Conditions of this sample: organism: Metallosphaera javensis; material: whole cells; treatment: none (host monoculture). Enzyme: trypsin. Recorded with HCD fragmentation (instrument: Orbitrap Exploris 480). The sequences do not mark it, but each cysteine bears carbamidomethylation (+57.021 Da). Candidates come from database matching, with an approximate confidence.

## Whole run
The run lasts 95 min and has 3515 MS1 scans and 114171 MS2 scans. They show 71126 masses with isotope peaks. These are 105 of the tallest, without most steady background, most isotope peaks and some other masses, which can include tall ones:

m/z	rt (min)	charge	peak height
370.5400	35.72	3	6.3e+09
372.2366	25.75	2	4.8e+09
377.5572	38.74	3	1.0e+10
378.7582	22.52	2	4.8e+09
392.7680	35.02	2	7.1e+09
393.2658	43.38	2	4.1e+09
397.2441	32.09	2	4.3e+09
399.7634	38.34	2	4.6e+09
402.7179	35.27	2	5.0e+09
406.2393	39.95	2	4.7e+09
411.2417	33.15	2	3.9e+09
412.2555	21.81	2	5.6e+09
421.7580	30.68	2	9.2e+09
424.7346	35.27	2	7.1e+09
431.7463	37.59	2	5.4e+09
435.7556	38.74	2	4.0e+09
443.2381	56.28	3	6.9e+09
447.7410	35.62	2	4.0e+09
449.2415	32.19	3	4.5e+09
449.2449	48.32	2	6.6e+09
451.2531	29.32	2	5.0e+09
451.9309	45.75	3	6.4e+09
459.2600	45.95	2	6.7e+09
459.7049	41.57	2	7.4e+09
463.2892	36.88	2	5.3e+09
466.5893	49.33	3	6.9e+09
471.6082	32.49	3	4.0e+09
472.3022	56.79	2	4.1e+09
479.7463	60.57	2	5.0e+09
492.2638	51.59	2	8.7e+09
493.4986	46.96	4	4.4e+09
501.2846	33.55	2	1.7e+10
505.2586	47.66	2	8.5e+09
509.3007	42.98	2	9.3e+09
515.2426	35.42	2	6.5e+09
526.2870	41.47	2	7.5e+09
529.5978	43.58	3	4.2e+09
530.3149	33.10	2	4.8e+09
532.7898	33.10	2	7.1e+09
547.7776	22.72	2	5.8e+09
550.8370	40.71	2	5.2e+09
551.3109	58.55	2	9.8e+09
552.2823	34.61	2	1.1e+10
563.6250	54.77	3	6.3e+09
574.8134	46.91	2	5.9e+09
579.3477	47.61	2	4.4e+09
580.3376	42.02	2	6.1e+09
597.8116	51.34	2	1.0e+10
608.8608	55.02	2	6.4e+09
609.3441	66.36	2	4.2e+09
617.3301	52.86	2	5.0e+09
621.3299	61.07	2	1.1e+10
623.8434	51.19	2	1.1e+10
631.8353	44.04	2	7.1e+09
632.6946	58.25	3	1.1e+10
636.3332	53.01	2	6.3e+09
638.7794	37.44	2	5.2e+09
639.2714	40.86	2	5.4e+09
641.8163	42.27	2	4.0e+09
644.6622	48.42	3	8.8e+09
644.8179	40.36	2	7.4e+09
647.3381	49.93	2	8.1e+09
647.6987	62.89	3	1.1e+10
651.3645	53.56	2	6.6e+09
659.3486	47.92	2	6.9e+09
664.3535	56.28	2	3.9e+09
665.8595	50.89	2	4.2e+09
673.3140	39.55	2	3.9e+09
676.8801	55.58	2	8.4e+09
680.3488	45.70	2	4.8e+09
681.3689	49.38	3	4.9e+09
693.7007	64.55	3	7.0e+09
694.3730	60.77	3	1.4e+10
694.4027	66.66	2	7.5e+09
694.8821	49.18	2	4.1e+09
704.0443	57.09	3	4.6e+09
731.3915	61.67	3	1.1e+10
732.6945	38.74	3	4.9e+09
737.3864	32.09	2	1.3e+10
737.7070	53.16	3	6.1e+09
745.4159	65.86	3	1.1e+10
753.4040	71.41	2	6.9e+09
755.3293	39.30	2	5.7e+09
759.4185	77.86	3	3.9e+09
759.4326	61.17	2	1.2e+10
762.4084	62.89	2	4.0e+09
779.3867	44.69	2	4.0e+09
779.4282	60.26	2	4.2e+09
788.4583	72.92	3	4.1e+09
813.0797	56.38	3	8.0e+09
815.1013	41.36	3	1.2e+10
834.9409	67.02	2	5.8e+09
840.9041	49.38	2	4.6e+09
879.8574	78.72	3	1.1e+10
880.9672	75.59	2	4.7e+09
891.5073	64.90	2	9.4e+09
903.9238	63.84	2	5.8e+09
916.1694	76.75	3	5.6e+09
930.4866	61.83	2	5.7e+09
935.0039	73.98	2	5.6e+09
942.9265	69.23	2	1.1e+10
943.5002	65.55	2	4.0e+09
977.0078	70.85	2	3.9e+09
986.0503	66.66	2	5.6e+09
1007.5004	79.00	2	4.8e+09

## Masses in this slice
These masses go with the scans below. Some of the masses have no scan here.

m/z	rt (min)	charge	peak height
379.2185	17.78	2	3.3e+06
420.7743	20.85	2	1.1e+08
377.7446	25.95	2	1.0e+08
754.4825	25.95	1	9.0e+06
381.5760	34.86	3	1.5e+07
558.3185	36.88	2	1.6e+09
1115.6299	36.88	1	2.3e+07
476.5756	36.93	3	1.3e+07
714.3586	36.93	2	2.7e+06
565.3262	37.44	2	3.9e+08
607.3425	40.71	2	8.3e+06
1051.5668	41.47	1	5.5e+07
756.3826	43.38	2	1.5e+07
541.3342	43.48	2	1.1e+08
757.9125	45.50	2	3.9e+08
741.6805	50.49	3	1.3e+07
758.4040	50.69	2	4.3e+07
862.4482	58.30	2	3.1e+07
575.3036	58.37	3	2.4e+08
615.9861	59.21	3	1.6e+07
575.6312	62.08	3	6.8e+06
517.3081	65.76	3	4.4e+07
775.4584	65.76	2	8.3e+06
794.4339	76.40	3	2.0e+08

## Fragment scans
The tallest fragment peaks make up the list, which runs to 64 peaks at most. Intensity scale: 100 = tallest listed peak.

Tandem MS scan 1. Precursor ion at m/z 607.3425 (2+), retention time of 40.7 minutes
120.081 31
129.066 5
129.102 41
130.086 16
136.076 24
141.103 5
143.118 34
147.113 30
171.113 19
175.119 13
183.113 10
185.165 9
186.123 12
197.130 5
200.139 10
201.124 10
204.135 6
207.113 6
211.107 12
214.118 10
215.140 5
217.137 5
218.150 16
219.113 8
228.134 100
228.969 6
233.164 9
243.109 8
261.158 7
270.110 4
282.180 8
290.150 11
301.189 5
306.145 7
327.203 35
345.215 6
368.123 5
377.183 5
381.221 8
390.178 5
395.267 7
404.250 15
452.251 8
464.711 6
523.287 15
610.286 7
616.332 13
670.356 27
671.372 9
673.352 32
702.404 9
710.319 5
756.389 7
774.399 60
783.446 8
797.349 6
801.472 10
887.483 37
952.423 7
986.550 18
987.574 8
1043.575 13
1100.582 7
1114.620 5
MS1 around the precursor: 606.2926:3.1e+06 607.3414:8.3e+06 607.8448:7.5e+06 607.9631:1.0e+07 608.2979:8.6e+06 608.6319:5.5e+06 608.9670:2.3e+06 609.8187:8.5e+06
Annotation: 147.11 y_1 +K, 218.15 y_2 +A, 702.40 y_6, 801.47 y_7 +V, 986.55 y_10 +GGA, 1043.58 y_11 +G, 1114.62 y_12 +A, 171.11 b_2 +VA, 228.13 b_3 +G, 129.10 y_1-H2O, 130.09 y_1-NH3, 201.12 y_2-NH3, 143.12 a_2, 200.14 a_3, 243.11 AGGG internal
Peptide matches:
1. VAGGGAVEIEIAK (prob. 99%)

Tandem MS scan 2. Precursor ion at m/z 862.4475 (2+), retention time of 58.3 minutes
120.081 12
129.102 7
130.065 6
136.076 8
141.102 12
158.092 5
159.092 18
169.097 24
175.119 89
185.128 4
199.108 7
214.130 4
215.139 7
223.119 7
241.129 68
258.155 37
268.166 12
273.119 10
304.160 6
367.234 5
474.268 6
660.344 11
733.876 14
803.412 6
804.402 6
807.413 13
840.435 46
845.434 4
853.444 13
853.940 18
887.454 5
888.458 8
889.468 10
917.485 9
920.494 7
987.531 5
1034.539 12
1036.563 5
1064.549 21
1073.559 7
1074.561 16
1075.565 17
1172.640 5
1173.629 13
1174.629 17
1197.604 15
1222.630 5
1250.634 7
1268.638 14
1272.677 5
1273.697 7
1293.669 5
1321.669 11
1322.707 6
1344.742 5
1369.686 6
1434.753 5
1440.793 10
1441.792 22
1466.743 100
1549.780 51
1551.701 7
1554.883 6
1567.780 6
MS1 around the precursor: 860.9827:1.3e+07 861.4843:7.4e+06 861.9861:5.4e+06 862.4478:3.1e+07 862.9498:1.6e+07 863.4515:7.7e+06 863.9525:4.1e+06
Annotation: 175.12 y_1 +R, 474.27 y_4 +AID, 660.34 y_5 +W, 807.41 y_6 +F, 920.49 y_7 +L, 1034.54 y_8 +N, 1197.60 y_9 +Y, 1268.64 y_10 +A, 1369.69 y_11 +T, 1466.74 y_12 +P, 733.88 y_12 2+, 258.16 b_2 +TR, 804.40 b_7, 917.49 b_8 +L, 1064.55 b_9 +F, 1250.63 b_10 +W, 1321.67 b_11 +A, 1434.75 b_12 +I, 1549.78 b_13 +D, 158.09 y_1-NH3, 273.12 y_2-NH3, 803.41 y_13-NH3 2+, 241.13 b_2-NH3, 1036.56 a_9, 1222.63 a_10, 1293.67 a_11, 853.44 precursor-H2O 2+, 853.94 precursor-NH3 2+, 185.13 AI internal, 199.11 PT internal, 120.08 imm F, 136.08 imm Y, 159.09 imm W
Peptide matches:
1. TRPTAYNLFWAIDR (prob. 99%)

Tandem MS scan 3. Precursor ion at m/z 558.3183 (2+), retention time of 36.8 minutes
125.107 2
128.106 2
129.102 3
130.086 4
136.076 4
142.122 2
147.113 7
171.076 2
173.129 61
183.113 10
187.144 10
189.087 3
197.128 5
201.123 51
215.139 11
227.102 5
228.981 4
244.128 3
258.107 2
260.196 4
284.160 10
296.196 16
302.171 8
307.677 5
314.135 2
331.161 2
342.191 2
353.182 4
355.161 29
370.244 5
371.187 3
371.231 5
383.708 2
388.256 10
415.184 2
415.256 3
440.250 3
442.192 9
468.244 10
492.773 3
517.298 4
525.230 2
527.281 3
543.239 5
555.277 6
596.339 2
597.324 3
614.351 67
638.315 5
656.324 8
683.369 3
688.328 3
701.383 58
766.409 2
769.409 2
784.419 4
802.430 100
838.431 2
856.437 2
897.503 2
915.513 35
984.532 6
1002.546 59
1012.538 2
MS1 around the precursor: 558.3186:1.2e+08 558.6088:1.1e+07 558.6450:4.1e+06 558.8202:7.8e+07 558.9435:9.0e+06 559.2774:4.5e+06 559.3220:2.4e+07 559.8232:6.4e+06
Annotation: 147.11 y_1 +K, 260.20 y_2 +I, 388.26 y_3 +Q, 517.30 y_4 +E, 614.35 y_5 +P, 307.68 y_5 2+, 701.38 y_6 +S, 802.43 y_7 +T, 915.51 y_8 +I, 1002.55 y_9 +S, 201.12 b_2 +IS, 415.26 b_4 +IT, 856.44 b_8, 129.10 y_1-H2O, 130.09 y_1-NH3, 370.24 y_3-H2O, 371.23 y_3-NH3, 596.34 y_5-H2O, 597.32 y_5-NH3, 683.37 y_6-H2O, 342.19 y_6-H2O 2+, 784.42 y_7-H2O, 897.50 y_8-H2O, 984.53 y_9-H2O, 492.77 y_9-H2O 2+, 183.11 b_2-H2O, 296.20 b_3-H2O, 838.43 b_8-H2O, 173.13 a_2, 171.08 TS-H2O internal, 187.14 IT-CO internal, 189.09 TS internal, 197.13 IT-H2O internal, 215.14 IT internal, 227.10 PE internal, 258.11 EQ internal, 284.16 SIT-H2O internal, 302.17 SIT internal, 314.14 SPE internal, 355.16 PEQ internal, 415.18 TSPE internal, 442.19 SPEQ internal, 468.24 PEQI internal
Peptide matches:
1. ISITSPEQIK (prob. 99%)

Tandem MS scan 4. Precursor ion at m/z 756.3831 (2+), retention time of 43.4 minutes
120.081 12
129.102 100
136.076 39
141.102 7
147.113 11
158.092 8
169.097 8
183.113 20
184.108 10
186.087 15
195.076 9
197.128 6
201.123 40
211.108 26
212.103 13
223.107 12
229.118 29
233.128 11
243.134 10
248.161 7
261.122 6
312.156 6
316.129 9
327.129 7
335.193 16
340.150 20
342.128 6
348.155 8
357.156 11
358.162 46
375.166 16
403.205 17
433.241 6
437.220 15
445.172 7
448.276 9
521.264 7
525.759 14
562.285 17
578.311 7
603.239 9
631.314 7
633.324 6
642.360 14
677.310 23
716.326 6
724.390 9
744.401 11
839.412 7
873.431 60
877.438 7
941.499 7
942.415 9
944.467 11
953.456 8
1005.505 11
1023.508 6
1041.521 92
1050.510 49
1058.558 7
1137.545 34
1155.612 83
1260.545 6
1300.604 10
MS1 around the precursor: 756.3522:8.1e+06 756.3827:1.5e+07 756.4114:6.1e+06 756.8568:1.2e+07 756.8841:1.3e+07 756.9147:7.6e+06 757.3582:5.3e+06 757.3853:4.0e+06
Annotation: 147.11 y_1 +K, 433.24 y_4 +NTA, 562.29 y_5 +E, 677.31 y_6 +D, 873.43 y_8 +PV, 437.22 y_8 2+, 944.47 y_9 +A, 1041.52 y_10 +P, 521.26 y_10 2+, 229.12 b_2 +EV, 358.16 b_3 +E, 129.10 y_1-H2O, 1023.51 y_10-H2O, 633.32 y_12-H2O 2+, 211.11 b_2-H2O, 340.15 b_3-H2O, 201.12 a_2, 312.16 PVD internal
Peptide matches:
1. EVELPAPVDENTAK (prob. 99%)

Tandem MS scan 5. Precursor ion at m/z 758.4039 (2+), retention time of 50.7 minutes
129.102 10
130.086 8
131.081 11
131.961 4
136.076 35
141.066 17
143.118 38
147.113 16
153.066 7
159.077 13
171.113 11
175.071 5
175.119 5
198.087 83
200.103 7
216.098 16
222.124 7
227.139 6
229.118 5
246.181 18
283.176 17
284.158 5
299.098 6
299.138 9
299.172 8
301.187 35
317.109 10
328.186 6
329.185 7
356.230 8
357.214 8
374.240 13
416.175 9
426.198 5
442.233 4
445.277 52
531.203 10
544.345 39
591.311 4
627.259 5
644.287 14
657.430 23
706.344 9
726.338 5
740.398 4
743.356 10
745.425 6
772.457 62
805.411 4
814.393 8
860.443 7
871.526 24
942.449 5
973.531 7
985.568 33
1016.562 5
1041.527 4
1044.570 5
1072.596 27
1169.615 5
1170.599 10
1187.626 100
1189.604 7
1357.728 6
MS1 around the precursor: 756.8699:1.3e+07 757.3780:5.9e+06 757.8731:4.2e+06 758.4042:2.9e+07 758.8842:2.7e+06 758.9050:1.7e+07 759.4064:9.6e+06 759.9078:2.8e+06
Annotation: 147.11 y_1 +K, 246.18 y_2 +V, 374.24 y_3 +Q, 445.28 y_4 +A, 544.35 y_5 +V, 657.43 y_6 +I, 772.46 y_7 +D, 871.53 y_8 +V, 985.57 y_9 +N, 1072.60 y_10 +S, 1187.63 y_11 +N(deam), 1357.73 y_13 +GL, 159.08 b_2 +GT, 216.10 b_3 +G, 329.19 b_4 +L, 129.10 y_1-H2O, 130.09 y_1-NH3, 356.23 y_3-H2O, 357.21 y_3-NH3, 1169.62 y_11-H2O, 1170.60 y_11-NH3, 141.07 b_2-H2O, 198.09 b_3-H2O, 426.20 b_5-H2O, 726.34 b_8-H2O, 131.08 a_2, 301.19 a_4, 143.12 GL-CO internal, 171.11 GL internal, 200.10 AQ internal, 229.12 LN(deam) internal, 299.10 N(deam)SN-H2O internal, 299.17 VAQ internal, 317.11 N(deam)SN internal, 328.19 VDI internal, 416.18 N(deam)SNV internal, 442.23 NVDI internal
Peptide matches:
1. GTGLN(deam)SNVDIVAQVK (prob. 99%)

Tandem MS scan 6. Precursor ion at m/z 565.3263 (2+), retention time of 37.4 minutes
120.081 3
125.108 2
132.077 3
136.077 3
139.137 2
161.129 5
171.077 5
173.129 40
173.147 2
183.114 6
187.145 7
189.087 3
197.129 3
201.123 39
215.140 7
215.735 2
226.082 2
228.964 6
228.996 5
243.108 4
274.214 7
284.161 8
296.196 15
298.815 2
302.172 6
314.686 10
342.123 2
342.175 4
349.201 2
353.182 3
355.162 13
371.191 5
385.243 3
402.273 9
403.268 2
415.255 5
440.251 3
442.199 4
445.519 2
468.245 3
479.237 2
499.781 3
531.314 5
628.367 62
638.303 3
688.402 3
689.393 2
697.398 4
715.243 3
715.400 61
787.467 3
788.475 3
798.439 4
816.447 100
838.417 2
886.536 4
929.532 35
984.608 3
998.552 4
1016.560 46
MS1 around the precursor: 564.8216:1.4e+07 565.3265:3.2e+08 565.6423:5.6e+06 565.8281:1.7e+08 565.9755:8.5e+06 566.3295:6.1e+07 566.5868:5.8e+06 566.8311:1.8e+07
Annotation: no assignments
Peptide matches: none found

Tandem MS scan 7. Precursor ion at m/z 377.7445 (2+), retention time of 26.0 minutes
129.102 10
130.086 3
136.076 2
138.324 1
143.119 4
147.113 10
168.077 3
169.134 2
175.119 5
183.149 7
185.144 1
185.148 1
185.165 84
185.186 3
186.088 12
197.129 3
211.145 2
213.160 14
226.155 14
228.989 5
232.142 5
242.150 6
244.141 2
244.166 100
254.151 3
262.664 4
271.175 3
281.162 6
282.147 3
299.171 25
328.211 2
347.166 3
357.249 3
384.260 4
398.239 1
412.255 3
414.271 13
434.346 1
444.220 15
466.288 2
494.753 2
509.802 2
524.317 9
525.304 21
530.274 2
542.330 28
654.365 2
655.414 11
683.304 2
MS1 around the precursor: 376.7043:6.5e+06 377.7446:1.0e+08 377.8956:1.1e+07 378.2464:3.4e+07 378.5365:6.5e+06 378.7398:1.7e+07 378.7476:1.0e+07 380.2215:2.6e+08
Annotation: 147.11 y_1 +K, 244.17 y_2 +P, 357.25 y_3 +I, 414.27 y_4 +G, 542.33 y_5 +Q, 655.41 y_6 +I, 328.21 y_6 2+, 213.16 b_2 +VI, 398.24 b_4 +QG, 129.10 y_1-H2O, 130.09 y_1-NH3, 226.16 y_2-H2O, 525.30 y_5-NH3, 185.17 a_2, 183.15 IP-CO internal, 186.09 QG internal, 211.15 IP internal, 242.15 IQ internal, 299.17 IQG internal, 412.26 IQGI internal
Peptide matches:
1. VIQGIPK (prob. 95%)

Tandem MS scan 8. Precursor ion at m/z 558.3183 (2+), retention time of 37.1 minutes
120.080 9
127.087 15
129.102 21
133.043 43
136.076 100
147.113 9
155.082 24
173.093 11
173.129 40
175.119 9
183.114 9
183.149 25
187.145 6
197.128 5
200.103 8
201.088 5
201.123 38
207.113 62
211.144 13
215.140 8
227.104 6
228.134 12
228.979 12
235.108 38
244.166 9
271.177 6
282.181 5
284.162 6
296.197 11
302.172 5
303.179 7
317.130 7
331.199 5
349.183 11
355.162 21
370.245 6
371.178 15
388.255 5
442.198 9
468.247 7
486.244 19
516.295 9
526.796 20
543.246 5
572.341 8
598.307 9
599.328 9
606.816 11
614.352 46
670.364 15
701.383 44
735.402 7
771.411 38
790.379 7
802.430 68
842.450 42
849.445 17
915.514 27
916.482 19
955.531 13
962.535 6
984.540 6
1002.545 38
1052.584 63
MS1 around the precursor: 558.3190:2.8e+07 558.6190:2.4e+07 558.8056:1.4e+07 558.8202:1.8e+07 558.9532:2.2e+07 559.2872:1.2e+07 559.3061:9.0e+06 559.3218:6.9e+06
The same precursor as scan 3 and at about the same time. Recurring here: scan 3's b_2, y_1, y_3, y_5, y_6, y_7, y_8 and y_9.
Annotation: 147.11 y_1 +K, 388.26 y_3 +QI, 614.35 y_5 +PE, 701.38 y_6 +S, 802.43 y_7 +T, 915.51 y_8 +I, 1002.55 y_9 +S, 201.12 b_2 +IS, 129.10 y_1-H2O, 370.25 y_3-H2O, 984.54 y_9-H2O, 183.11 b_2-H2O, 296.20 b_3-H2O, 173.13 a_2, 284.16 SIT-H2O internal, 302.17 SIT internal, 355.16 PEQ internal, 468.25 PEQI internal
Peptide matches:
1. ISITSPEQIK (prob. 99%)

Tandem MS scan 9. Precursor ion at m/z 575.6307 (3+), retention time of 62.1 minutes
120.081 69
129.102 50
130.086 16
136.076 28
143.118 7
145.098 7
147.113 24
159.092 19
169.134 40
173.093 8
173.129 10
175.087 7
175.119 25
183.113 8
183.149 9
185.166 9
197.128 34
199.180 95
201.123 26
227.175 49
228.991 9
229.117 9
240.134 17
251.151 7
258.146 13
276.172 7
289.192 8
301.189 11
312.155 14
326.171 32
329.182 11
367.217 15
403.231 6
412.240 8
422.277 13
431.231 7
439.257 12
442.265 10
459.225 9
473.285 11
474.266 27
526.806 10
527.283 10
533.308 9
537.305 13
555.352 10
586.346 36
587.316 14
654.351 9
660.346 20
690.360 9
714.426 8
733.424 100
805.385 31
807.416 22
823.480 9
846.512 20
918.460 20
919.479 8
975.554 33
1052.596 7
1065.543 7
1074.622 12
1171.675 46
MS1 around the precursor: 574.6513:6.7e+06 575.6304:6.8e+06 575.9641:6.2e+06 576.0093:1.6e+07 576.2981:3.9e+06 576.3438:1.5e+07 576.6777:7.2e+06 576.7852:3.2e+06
Against scan 2, the neutral mass is about 0.99 Da heavier. Shared peaks include scan 2's y_1, y_4, y_5 and y_6. Moved by the same mass: that scan's b_7 to 805.39, b_8 to 918.46, b_9 to 1065.54.
Annotation: 175.12 y_1 +R, 403.23 y_3 +ID, 474.27 y_4 +A, 660.35 y_5 +W, 807.42 y_6 +F, 690.36 b_6, 805.39 b_7 +N(deam), 918.46 b_8 +L, 1065.54 b_9 +F, 120.08 imm F, 136.08 imm Y, 159.09 imm W
Peptide matches:
1. TRPTAYN(deam)LFWAIDR (prob. 99%)

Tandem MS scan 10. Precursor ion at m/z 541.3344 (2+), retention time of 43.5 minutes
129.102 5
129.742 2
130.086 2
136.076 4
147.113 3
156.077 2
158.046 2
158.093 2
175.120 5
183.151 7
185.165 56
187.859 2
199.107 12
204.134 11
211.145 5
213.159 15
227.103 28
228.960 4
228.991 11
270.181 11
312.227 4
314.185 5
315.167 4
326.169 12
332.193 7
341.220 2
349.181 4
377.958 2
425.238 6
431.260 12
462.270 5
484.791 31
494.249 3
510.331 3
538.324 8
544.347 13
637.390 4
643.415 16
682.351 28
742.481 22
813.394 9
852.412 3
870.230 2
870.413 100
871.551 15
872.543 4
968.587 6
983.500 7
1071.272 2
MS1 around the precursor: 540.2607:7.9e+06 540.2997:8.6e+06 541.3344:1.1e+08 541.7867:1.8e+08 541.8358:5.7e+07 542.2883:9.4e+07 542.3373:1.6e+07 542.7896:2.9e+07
Annotation: no assignments
Peptide matches: not identified
A peptide near this m/z would explain some peaks: VIGMGYLSSR (2+), giving 175.12 y_1, 213.16 b_2, 270.18 b_3, 349.18 y_3, 462.27 y_4, 682.35 y_6, 813.39 y_7, 870.41 y_8, 983.50 y_9

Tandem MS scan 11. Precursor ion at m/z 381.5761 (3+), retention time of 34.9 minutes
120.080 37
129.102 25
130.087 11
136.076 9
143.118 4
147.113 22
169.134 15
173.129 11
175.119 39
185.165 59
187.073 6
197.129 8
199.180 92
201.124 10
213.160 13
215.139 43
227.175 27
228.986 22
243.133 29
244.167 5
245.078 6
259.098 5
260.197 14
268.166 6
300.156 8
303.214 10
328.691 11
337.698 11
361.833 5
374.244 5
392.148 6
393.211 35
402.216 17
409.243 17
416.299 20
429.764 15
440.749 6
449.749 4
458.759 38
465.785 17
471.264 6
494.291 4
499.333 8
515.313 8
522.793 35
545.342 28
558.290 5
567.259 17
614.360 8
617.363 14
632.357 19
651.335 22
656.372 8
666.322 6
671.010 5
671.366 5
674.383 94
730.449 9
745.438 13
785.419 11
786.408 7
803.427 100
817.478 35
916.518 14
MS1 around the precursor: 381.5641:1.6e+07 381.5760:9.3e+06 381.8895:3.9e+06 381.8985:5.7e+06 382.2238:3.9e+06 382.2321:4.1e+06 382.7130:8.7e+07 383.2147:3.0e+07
Annotation: 147.11 y_1 +K, 260.20 y_2 +I, 374.24 y_3 +N, 617.36 y_5 +KD, 730.45 y_6 +L, 817.48 y_7 +S, 409.24 y_7 2+, 465.79 y_8 2+ +I, 213.16 b_2 +IV, 129.10 y_1-H2O, 130.09 y_1-NH3, 185.17 a_2
Peptide matches:
1. IVISLKDNIK (prob. 99%)
Likely also present: LLLEEEIKR (3+), giving 175.12 y_1, 227.18 b_2, 303.21 y_2, 416.30 y_3, 545.34 y_4, 674.38 y_5, 803.43 y_6

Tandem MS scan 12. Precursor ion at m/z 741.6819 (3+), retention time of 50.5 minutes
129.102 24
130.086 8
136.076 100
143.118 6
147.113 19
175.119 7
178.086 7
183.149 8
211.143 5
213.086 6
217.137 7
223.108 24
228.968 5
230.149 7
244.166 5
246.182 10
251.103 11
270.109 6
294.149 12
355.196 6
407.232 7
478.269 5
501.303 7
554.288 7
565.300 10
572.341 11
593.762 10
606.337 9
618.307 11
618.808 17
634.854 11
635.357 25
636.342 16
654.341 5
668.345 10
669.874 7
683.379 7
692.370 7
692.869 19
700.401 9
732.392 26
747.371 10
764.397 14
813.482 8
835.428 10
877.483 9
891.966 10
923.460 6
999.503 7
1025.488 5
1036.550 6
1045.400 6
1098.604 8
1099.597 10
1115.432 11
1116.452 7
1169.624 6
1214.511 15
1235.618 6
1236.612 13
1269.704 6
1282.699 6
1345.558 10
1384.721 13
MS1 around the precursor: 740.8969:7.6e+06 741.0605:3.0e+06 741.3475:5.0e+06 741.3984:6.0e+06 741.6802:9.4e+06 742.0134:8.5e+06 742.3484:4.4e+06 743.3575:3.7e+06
Annotation: no assignments
Peptide matches: no reliable match

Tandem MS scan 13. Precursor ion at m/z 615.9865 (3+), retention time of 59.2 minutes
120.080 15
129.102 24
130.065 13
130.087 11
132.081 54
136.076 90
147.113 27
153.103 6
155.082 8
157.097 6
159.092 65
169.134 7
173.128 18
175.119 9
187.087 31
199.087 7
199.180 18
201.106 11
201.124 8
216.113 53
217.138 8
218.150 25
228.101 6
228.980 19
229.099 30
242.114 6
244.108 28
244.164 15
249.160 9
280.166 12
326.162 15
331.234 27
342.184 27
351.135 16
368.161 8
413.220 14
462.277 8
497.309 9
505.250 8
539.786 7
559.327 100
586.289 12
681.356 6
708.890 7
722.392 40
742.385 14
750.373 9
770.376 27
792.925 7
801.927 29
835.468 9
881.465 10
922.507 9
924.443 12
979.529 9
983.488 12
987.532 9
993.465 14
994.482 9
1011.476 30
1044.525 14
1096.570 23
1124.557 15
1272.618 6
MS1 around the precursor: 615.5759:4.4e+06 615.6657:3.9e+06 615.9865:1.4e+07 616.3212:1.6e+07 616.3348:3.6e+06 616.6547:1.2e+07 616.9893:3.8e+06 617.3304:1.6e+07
Annotation: 147.11 y_1 +K, 218.15 y_2 +A, 331.23 y_3 +L, 462.28 y_4 +M, 559.33 y_5 +P, 280.17 y_5 2+, 722.39 y_6 +Y, 835.47 y_7 +L, 922.51 y_8 +S, 979.53 y_9 +G, 708.89 y_13 2+, 801.93 y_14 2+ +W, 244.11 b_2 +GW, 586.29 b_4 +WR, 770.38 b_6 +PS, 924.44 b_8 +PG, 1011.48 b_9 +S, 1124.56 b_10 +L, 129.10 y_1-H2O, 130.09 y_1-NH3, 201.12 y_2-NH3, 792.93 y_14-H2O 2+, 993.47 b_9-H2O, 216.11 a_2, 983.49 a_9, 1096.57 a_10, 155.08 PG internal, 201.11 PM-CO internal, 229.10 PM internal, 242.11 SPG internal, 342.18 PML internal, 413.22 PMLA internal, 505.25 LYPM internal, 136.08 imm Y, 159.09 imm W
Peptide matches:
1. GWWRPSPGSLYPMLAK (prob. 99%)

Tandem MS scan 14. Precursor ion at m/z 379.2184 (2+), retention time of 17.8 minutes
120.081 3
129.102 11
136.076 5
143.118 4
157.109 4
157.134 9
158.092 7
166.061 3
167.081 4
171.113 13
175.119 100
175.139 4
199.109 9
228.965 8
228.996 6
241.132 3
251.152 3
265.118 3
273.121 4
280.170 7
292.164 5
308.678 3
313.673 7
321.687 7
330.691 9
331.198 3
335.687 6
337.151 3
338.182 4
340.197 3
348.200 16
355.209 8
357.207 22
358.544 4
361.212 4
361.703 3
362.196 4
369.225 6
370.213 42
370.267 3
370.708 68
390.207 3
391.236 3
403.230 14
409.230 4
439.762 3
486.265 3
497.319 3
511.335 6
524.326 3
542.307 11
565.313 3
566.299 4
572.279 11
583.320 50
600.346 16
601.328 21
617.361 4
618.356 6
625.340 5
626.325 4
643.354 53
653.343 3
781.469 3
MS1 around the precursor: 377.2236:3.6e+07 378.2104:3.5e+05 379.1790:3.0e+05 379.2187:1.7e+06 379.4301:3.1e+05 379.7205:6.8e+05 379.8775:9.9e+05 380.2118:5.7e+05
Annotation: no assignments
Peptide matches: no confident match

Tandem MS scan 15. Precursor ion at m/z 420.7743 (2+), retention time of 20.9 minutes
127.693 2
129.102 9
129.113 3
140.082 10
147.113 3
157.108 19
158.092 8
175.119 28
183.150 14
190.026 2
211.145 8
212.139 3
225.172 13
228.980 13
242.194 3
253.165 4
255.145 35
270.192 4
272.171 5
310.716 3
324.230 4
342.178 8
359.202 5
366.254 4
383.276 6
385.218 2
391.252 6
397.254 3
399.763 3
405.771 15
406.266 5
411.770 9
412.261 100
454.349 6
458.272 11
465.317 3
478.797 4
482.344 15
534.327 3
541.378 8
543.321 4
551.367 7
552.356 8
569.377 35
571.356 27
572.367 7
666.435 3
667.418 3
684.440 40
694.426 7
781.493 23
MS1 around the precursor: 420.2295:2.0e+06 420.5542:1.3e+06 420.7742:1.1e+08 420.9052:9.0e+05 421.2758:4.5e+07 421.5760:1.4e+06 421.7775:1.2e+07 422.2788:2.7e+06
Annotation: no assignments
Peptide matches: unknown

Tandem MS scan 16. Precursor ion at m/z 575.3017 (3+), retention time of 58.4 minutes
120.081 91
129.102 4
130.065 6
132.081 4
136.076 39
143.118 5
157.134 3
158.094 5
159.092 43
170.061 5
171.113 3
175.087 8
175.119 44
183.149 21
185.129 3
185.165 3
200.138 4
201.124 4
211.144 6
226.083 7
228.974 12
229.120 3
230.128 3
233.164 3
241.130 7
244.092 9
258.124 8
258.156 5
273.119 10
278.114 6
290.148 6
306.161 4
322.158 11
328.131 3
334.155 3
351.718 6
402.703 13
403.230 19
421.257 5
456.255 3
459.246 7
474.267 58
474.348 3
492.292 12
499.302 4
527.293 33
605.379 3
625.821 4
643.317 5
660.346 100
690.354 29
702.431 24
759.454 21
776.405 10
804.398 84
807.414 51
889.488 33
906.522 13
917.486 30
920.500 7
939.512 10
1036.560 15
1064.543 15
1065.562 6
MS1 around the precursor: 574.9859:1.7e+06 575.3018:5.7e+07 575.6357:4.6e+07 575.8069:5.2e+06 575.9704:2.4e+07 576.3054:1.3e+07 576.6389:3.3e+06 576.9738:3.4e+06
The same neutral mass as scan 2, at another charge and at about the same time. Recurring here: that scan's b_7, b_8, b_9, y_1, y_4, y_5, y_6 and y_7.
Annotation: 175.12 y_1 +R, 290.15 y_2 +D, 403.23 y_3 +I, 474.27 y_4 +A, 660.35 y_5 +W, 807.41 y_6 +F, 920.50 y_7 +L, 258.16 b_2 +TR, 456.26 b_4 +PT, 527.29 b_5 +A, 690.35 b_6 +Y, 804.40 b_7 +N, 402.70 b_7 2+, 917.49 b_8 +L, 459.25 b_8 2+, 1064.54 b_9 +F, 625.82 b_10 2+ +W, 158.09 y_1-NH3, 273.12 y_2-NH3, 229.12 y_4-NH3 2+, 643.32 y_5-NH3, 241.13 b_2-NH3, 499.30 a_5, 776.41 a_7, 889.49 a_8, 1036.56 a_9, 157.13 AI-CO internal, 185.13 AI internal, 230.13 WA-CO internal, 258.12 WA internal, 278.11 YN internal, 306.16 FW-CO internal, 334.16 FW internal, 120.08 imm F, 136.08 imm Y, 159.09 imm W
Peptide matches:
1. TRPTAYNLFWAIDR (prob. 99%)
Likely also present: ENFGPIAVFR (2+), giving 244.09 b_2, 421.26 y_3, 492.29 y_4, 605.38 y_5, 702.43 y_6, 759.45 y_7, 906.52 y_8

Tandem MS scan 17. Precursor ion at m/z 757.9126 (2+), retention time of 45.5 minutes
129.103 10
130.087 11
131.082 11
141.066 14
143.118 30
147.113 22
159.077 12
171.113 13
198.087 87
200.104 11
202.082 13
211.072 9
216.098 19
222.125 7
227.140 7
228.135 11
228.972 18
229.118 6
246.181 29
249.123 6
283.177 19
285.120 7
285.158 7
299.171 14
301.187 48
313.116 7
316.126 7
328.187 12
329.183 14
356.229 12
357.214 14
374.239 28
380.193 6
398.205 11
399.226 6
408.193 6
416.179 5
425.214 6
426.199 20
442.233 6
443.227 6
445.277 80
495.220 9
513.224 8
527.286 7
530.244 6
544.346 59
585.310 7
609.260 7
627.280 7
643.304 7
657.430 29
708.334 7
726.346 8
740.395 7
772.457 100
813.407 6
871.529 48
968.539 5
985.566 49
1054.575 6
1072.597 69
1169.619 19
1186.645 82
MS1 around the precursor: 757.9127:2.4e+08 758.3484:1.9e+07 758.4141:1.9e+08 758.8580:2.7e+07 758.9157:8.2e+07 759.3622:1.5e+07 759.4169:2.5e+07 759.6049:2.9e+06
Compared with scan 5, this peptide measures about 0.98 Da lighter. Recurring here: that scan's y_3, y_4, y_5, y_6, y_7, y_8, y_9 and y_10. Shifted by that mass: that scan's y_11 to 1186.65.
Annotation: 147.11 y_1 +K, 246.18 y_2 +V, 374.24 y_3 +Q, 445.28 y_4 +A, 544.35 y_5 +V, 657.43 y_6 +I, 772.46 y_7 +D, 871.53 y_8 +V, 985.57 y_9 +N, 1072.60 y_10 +S, 1186.65 y_11 +N, 159.08 b_2 +GT, 216.10 b_3 +G, 329.18 b_4 +L, 443.23 b_5 +N, 129.10 y_1-H2O, 130.09 y_1-NH3, 356.23 y_3-H2O, 357.21 y_3-NH3, 968.54 y_9-NH3, 1169.62 y_11-NH3, 585.31 y_11-NH3 2+, 141.07 b_2-H2O, 198.09 b_3-H2O, 425.21 b_5-H2O, 426.20 b_5-NH3, 513.22 b_6-NH3, 627.28 b_7-NH3, 726.35 b_8-NH3, 131.08 a_2, 301.19 a_4, 143.12 GL-CO internal, 171.11 GL internal, 200.10 AQ internal, 202.08 NS internal, 228.14 LN internal, 229.12 DI internal, 285.16 GLN internal, 299.17 VAQ internal, 316.13 NSN internal, 328.19 VDI internal, 399.23 DIVA internal, 416.18 SNVD internal, 442.23 NVDI internal
Peptide matches:
1. GTGLNSNVDIVAQVK (prob. 99%)

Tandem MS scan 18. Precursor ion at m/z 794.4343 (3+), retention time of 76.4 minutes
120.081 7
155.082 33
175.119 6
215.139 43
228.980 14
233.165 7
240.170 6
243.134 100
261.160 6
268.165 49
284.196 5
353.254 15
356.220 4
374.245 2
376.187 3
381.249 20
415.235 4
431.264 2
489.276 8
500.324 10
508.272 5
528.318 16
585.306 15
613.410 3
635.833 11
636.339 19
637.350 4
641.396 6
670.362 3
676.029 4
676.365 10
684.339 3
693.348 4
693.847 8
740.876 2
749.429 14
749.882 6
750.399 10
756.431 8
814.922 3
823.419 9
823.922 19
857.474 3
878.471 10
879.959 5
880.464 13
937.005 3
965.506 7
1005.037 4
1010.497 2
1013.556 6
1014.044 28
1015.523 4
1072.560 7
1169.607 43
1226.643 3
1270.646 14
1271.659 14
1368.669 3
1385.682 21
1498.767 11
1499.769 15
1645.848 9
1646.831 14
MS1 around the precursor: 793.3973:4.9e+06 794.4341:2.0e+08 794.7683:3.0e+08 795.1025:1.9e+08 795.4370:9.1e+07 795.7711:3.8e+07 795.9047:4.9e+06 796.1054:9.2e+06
Annotation: 175.12 y_1 +R, 489.28 y_4 +SNL, 636.34 y_5 +F, 749.43 y_6 +L, 878.47 y_7 +E, 1015.52 y_8 +H, 508.27 y_8 2+, 1072.56 y_9 +G, 1169.61 y_10 +P, 585.31 y_10 2+, 1270.65 y_11 +T, 635.83 y_11 2+, 1385.68 y_12 +D, 693.35 y_12 2+, 1498.77 y_13 +I, 749.88 y_13 2+, 1645.85 y_14 +F, 823.42 y_14 2+, 879.96 y_15 2+ +L, 1013.56 y_18 2+ +PGL, 676.03 y_18 3+, 243.13 b_2 +LE, 356.22 b_3 +I, 1368.67 y_12-NH3, 684.34 y_12-H2O 2+, 740.88 y_13-H2O 2+, 814.92 y_14-NH3 2+, 1005.04 y_18-NH3 2+, 215.14 a_2, 155.08 PG internal, 233.17 LF-CO internal, 261.16 LF internal, 268.17 IPG internal, 284.20 GLL internal, 374.25 LLF internal, 376.19 FID internal, 381.25 IPGL internal, 431.26 GLLF internal, 528.32 PGLLF internal, 120.08 imm F, 1271.66 y_11 M+1, 1499.77 y_13 M+1
Peptide matches:
1. LEIPGLLFIDTPGHELFSNLR (prob. 99%)

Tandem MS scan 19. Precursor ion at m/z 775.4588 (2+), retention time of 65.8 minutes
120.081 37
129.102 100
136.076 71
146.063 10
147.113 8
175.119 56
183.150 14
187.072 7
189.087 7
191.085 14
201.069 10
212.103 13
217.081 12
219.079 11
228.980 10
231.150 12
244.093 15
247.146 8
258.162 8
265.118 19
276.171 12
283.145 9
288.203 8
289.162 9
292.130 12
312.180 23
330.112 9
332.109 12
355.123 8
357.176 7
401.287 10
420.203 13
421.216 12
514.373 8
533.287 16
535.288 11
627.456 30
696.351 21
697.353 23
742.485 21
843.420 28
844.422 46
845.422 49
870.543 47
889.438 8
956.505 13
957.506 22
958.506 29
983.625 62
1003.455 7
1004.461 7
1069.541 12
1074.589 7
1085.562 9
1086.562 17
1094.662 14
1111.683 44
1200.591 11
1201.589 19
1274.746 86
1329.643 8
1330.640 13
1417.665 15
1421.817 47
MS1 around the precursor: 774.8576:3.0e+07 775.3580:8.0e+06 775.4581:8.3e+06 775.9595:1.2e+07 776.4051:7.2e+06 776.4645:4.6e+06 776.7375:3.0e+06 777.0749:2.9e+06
Annotation: 175.12 y_1 +R, 288.20 y_2 +L, 401.29 y_3 +L, 514.37 y_4 +I, 627.46 y_5 +L, 742.49 y_6 +D, 870.54 y_7 +Q, 983.63 y_8 +L, 1111.68 y_9 +Q, 1274.75 y_10 +Y, 1421.82 y_11 +F, 276.17 b_2 +KF, 1094.66 y_9-NH3, 258.16 b_2-H2O, 244.09 QD internal, 292.13 YQ internal, 357.18 LQD internal, 120.08 imm F, 136.08 imm Y
Peptide matches:
1. KFYQLQDLILLR (prob. 99%)

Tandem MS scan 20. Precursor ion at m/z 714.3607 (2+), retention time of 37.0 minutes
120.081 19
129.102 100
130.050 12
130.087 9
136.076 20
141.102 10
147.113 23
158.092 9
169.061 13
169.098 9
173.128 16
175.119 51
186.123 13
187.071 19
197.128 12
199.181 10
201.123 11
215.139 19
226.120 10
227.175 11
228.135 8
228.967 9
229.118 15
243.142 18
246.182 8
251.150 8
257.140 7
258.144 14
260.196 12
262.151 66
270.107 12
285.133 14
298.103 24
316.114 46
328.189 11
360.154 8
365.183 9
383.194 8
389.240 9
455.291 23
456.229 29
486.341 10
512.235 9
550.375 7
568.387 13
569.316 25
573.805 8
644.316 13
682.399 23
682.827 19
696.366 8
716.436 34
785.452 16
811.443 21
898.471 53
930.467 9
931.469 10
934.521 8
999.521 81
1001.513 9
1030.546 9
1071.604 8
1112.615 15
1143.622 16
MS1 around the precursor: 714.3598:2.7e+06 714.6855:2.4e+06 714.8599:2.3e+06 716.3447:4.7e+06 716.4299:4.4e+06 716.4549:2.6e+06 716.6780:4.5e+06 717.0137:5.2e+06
Annotation: 175.12 y_1 +R, 262.15 y_2 +S, 456.23 y_4 +GH, 569.32 y_5 +L, 682.40 y_6 +I, 811.44 y_7 +E, 898.47 y_8 +S, 999.52 y_9 +T, 1112.62 y_10 +I, 187.07 b_2 +EG, 316.11 b_3 +E, 158.09 y_1-NH3, 169.06 b_2-H2O, 298.10 b_3-H2O, 512.24 b_5-H2O, 197.13 IT-H2O internal, 199.18 IL-CO internal, 215.14 IT internal, 227.18 IL internal
Peptide matches:
1. EGEITSEILGHSR (prob. 99%)

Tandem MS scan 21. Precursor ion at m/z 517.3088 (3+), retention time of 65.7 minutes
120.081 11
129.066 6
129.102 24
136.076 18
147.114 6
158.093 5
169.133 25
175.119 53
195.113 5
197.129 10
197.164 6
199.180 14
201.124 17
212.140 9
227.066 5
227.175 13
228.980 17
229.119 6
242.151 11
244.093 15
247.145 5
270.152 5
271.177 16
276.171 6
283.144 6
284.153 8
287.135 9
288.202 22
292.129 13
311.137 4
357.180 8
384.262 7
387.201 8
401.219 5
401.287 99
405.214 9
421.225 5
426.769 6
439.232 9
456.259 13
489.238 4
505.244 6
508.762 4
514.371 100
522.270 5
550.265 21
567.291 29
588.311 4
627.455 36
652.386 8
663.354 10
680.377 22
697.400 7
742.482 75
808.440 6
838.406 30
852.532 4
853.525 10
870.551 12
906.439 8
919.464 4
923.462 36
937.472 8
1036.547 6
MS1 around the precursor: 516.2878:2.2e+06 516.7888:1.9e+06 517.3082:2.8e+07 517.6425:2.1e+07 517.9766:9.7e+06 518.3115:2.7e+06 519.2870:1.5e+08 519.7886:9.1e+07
Same neutral mass as scan 19, at another charge and at about the same time. Recurring here: that scan's b_2, y_1, y_2, y_3, y_4, y_5 and y_6.
Annotation: 175.12 y_1 +R, 288.20 y_2 +L, 401.29 y_3 +L, 514.37 y_4 +I, 627.46 y_5 +L, 742.48 y_6 +D, 276.17 b_2 +KF, 439.23 b_3 +Y, 567.29 b_4 +Q, 284.15 b_4 2+, 680.38 b_5 +L, 808.44 b_6 +Q, 923.46 b_7 +D, 1036.55 b_8 +L, 158.09 y_1-NH3, 271.18 y_2-NH3, 384.26 y_3-NH3, 852.53 y_7-H2O, 426.77 y_7-H2O 2+, 421.23 b_3-H2O, 550.27 b_4-NH3, 663.35 b_5-NH3, 906.44 b_7-NH3, 652.39 a_5, 199.18 LI-CO internal, 201.12 DL-CO internal, 227.18 LI internal, 229.12 DL internal, 242.15 QL internal, 244.09 QD internal, 283.14 FY-CO internal, 292.13 YQ internal, 311.14 FY internal, 405.21 YQL internal, 120.08 imm F, 136.08 imm Y
Peptide matches:
1. KFYQLQDLILLR (prob. 99%)

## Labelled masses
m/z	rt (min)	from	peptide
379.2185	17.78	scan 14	unlabelled
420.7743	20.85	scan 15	unlabelled
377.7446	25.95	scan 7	VIQGIPK
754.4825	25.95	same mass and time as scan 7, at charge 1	VIQGIPK
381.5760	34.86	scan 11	IVISLKDNIK
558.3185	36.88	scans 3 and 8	ISITSPEQIK
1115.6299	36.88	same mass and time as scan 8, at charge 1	ISITSPEQIK
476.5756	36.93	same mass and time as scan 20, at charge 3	EGEITSEILGHSR
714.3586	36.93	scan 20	EGEITSEILGHSR
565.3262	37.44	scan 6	unlabelled
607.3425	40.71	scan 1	VAGGGAVEIEIAK
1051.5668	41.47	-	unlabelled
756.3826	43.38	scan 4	EVELPAPVDENTAK
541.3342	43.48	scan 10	unlabelled
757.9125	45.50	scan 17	GTGLNSNVDIVAQVK
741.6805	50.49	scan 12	unlabelled
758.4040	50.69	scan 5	GTGLN(deam)SNVDIVAQVK
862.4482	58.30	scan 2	TRPTAYNLFWAIDR
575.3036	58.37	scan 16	TRPTAYNLFWAIDR
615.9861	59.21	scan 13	GWWRPSPGSLYPMLAK
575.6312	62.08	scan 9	TRPTAYN(deam)LFWAIDR
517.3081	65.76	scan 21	KFYQLQDLILLR
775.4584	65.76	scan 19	KFYQLQDLILLR
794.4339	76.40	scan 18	LEIPGLLFIDTPGHELFSNLR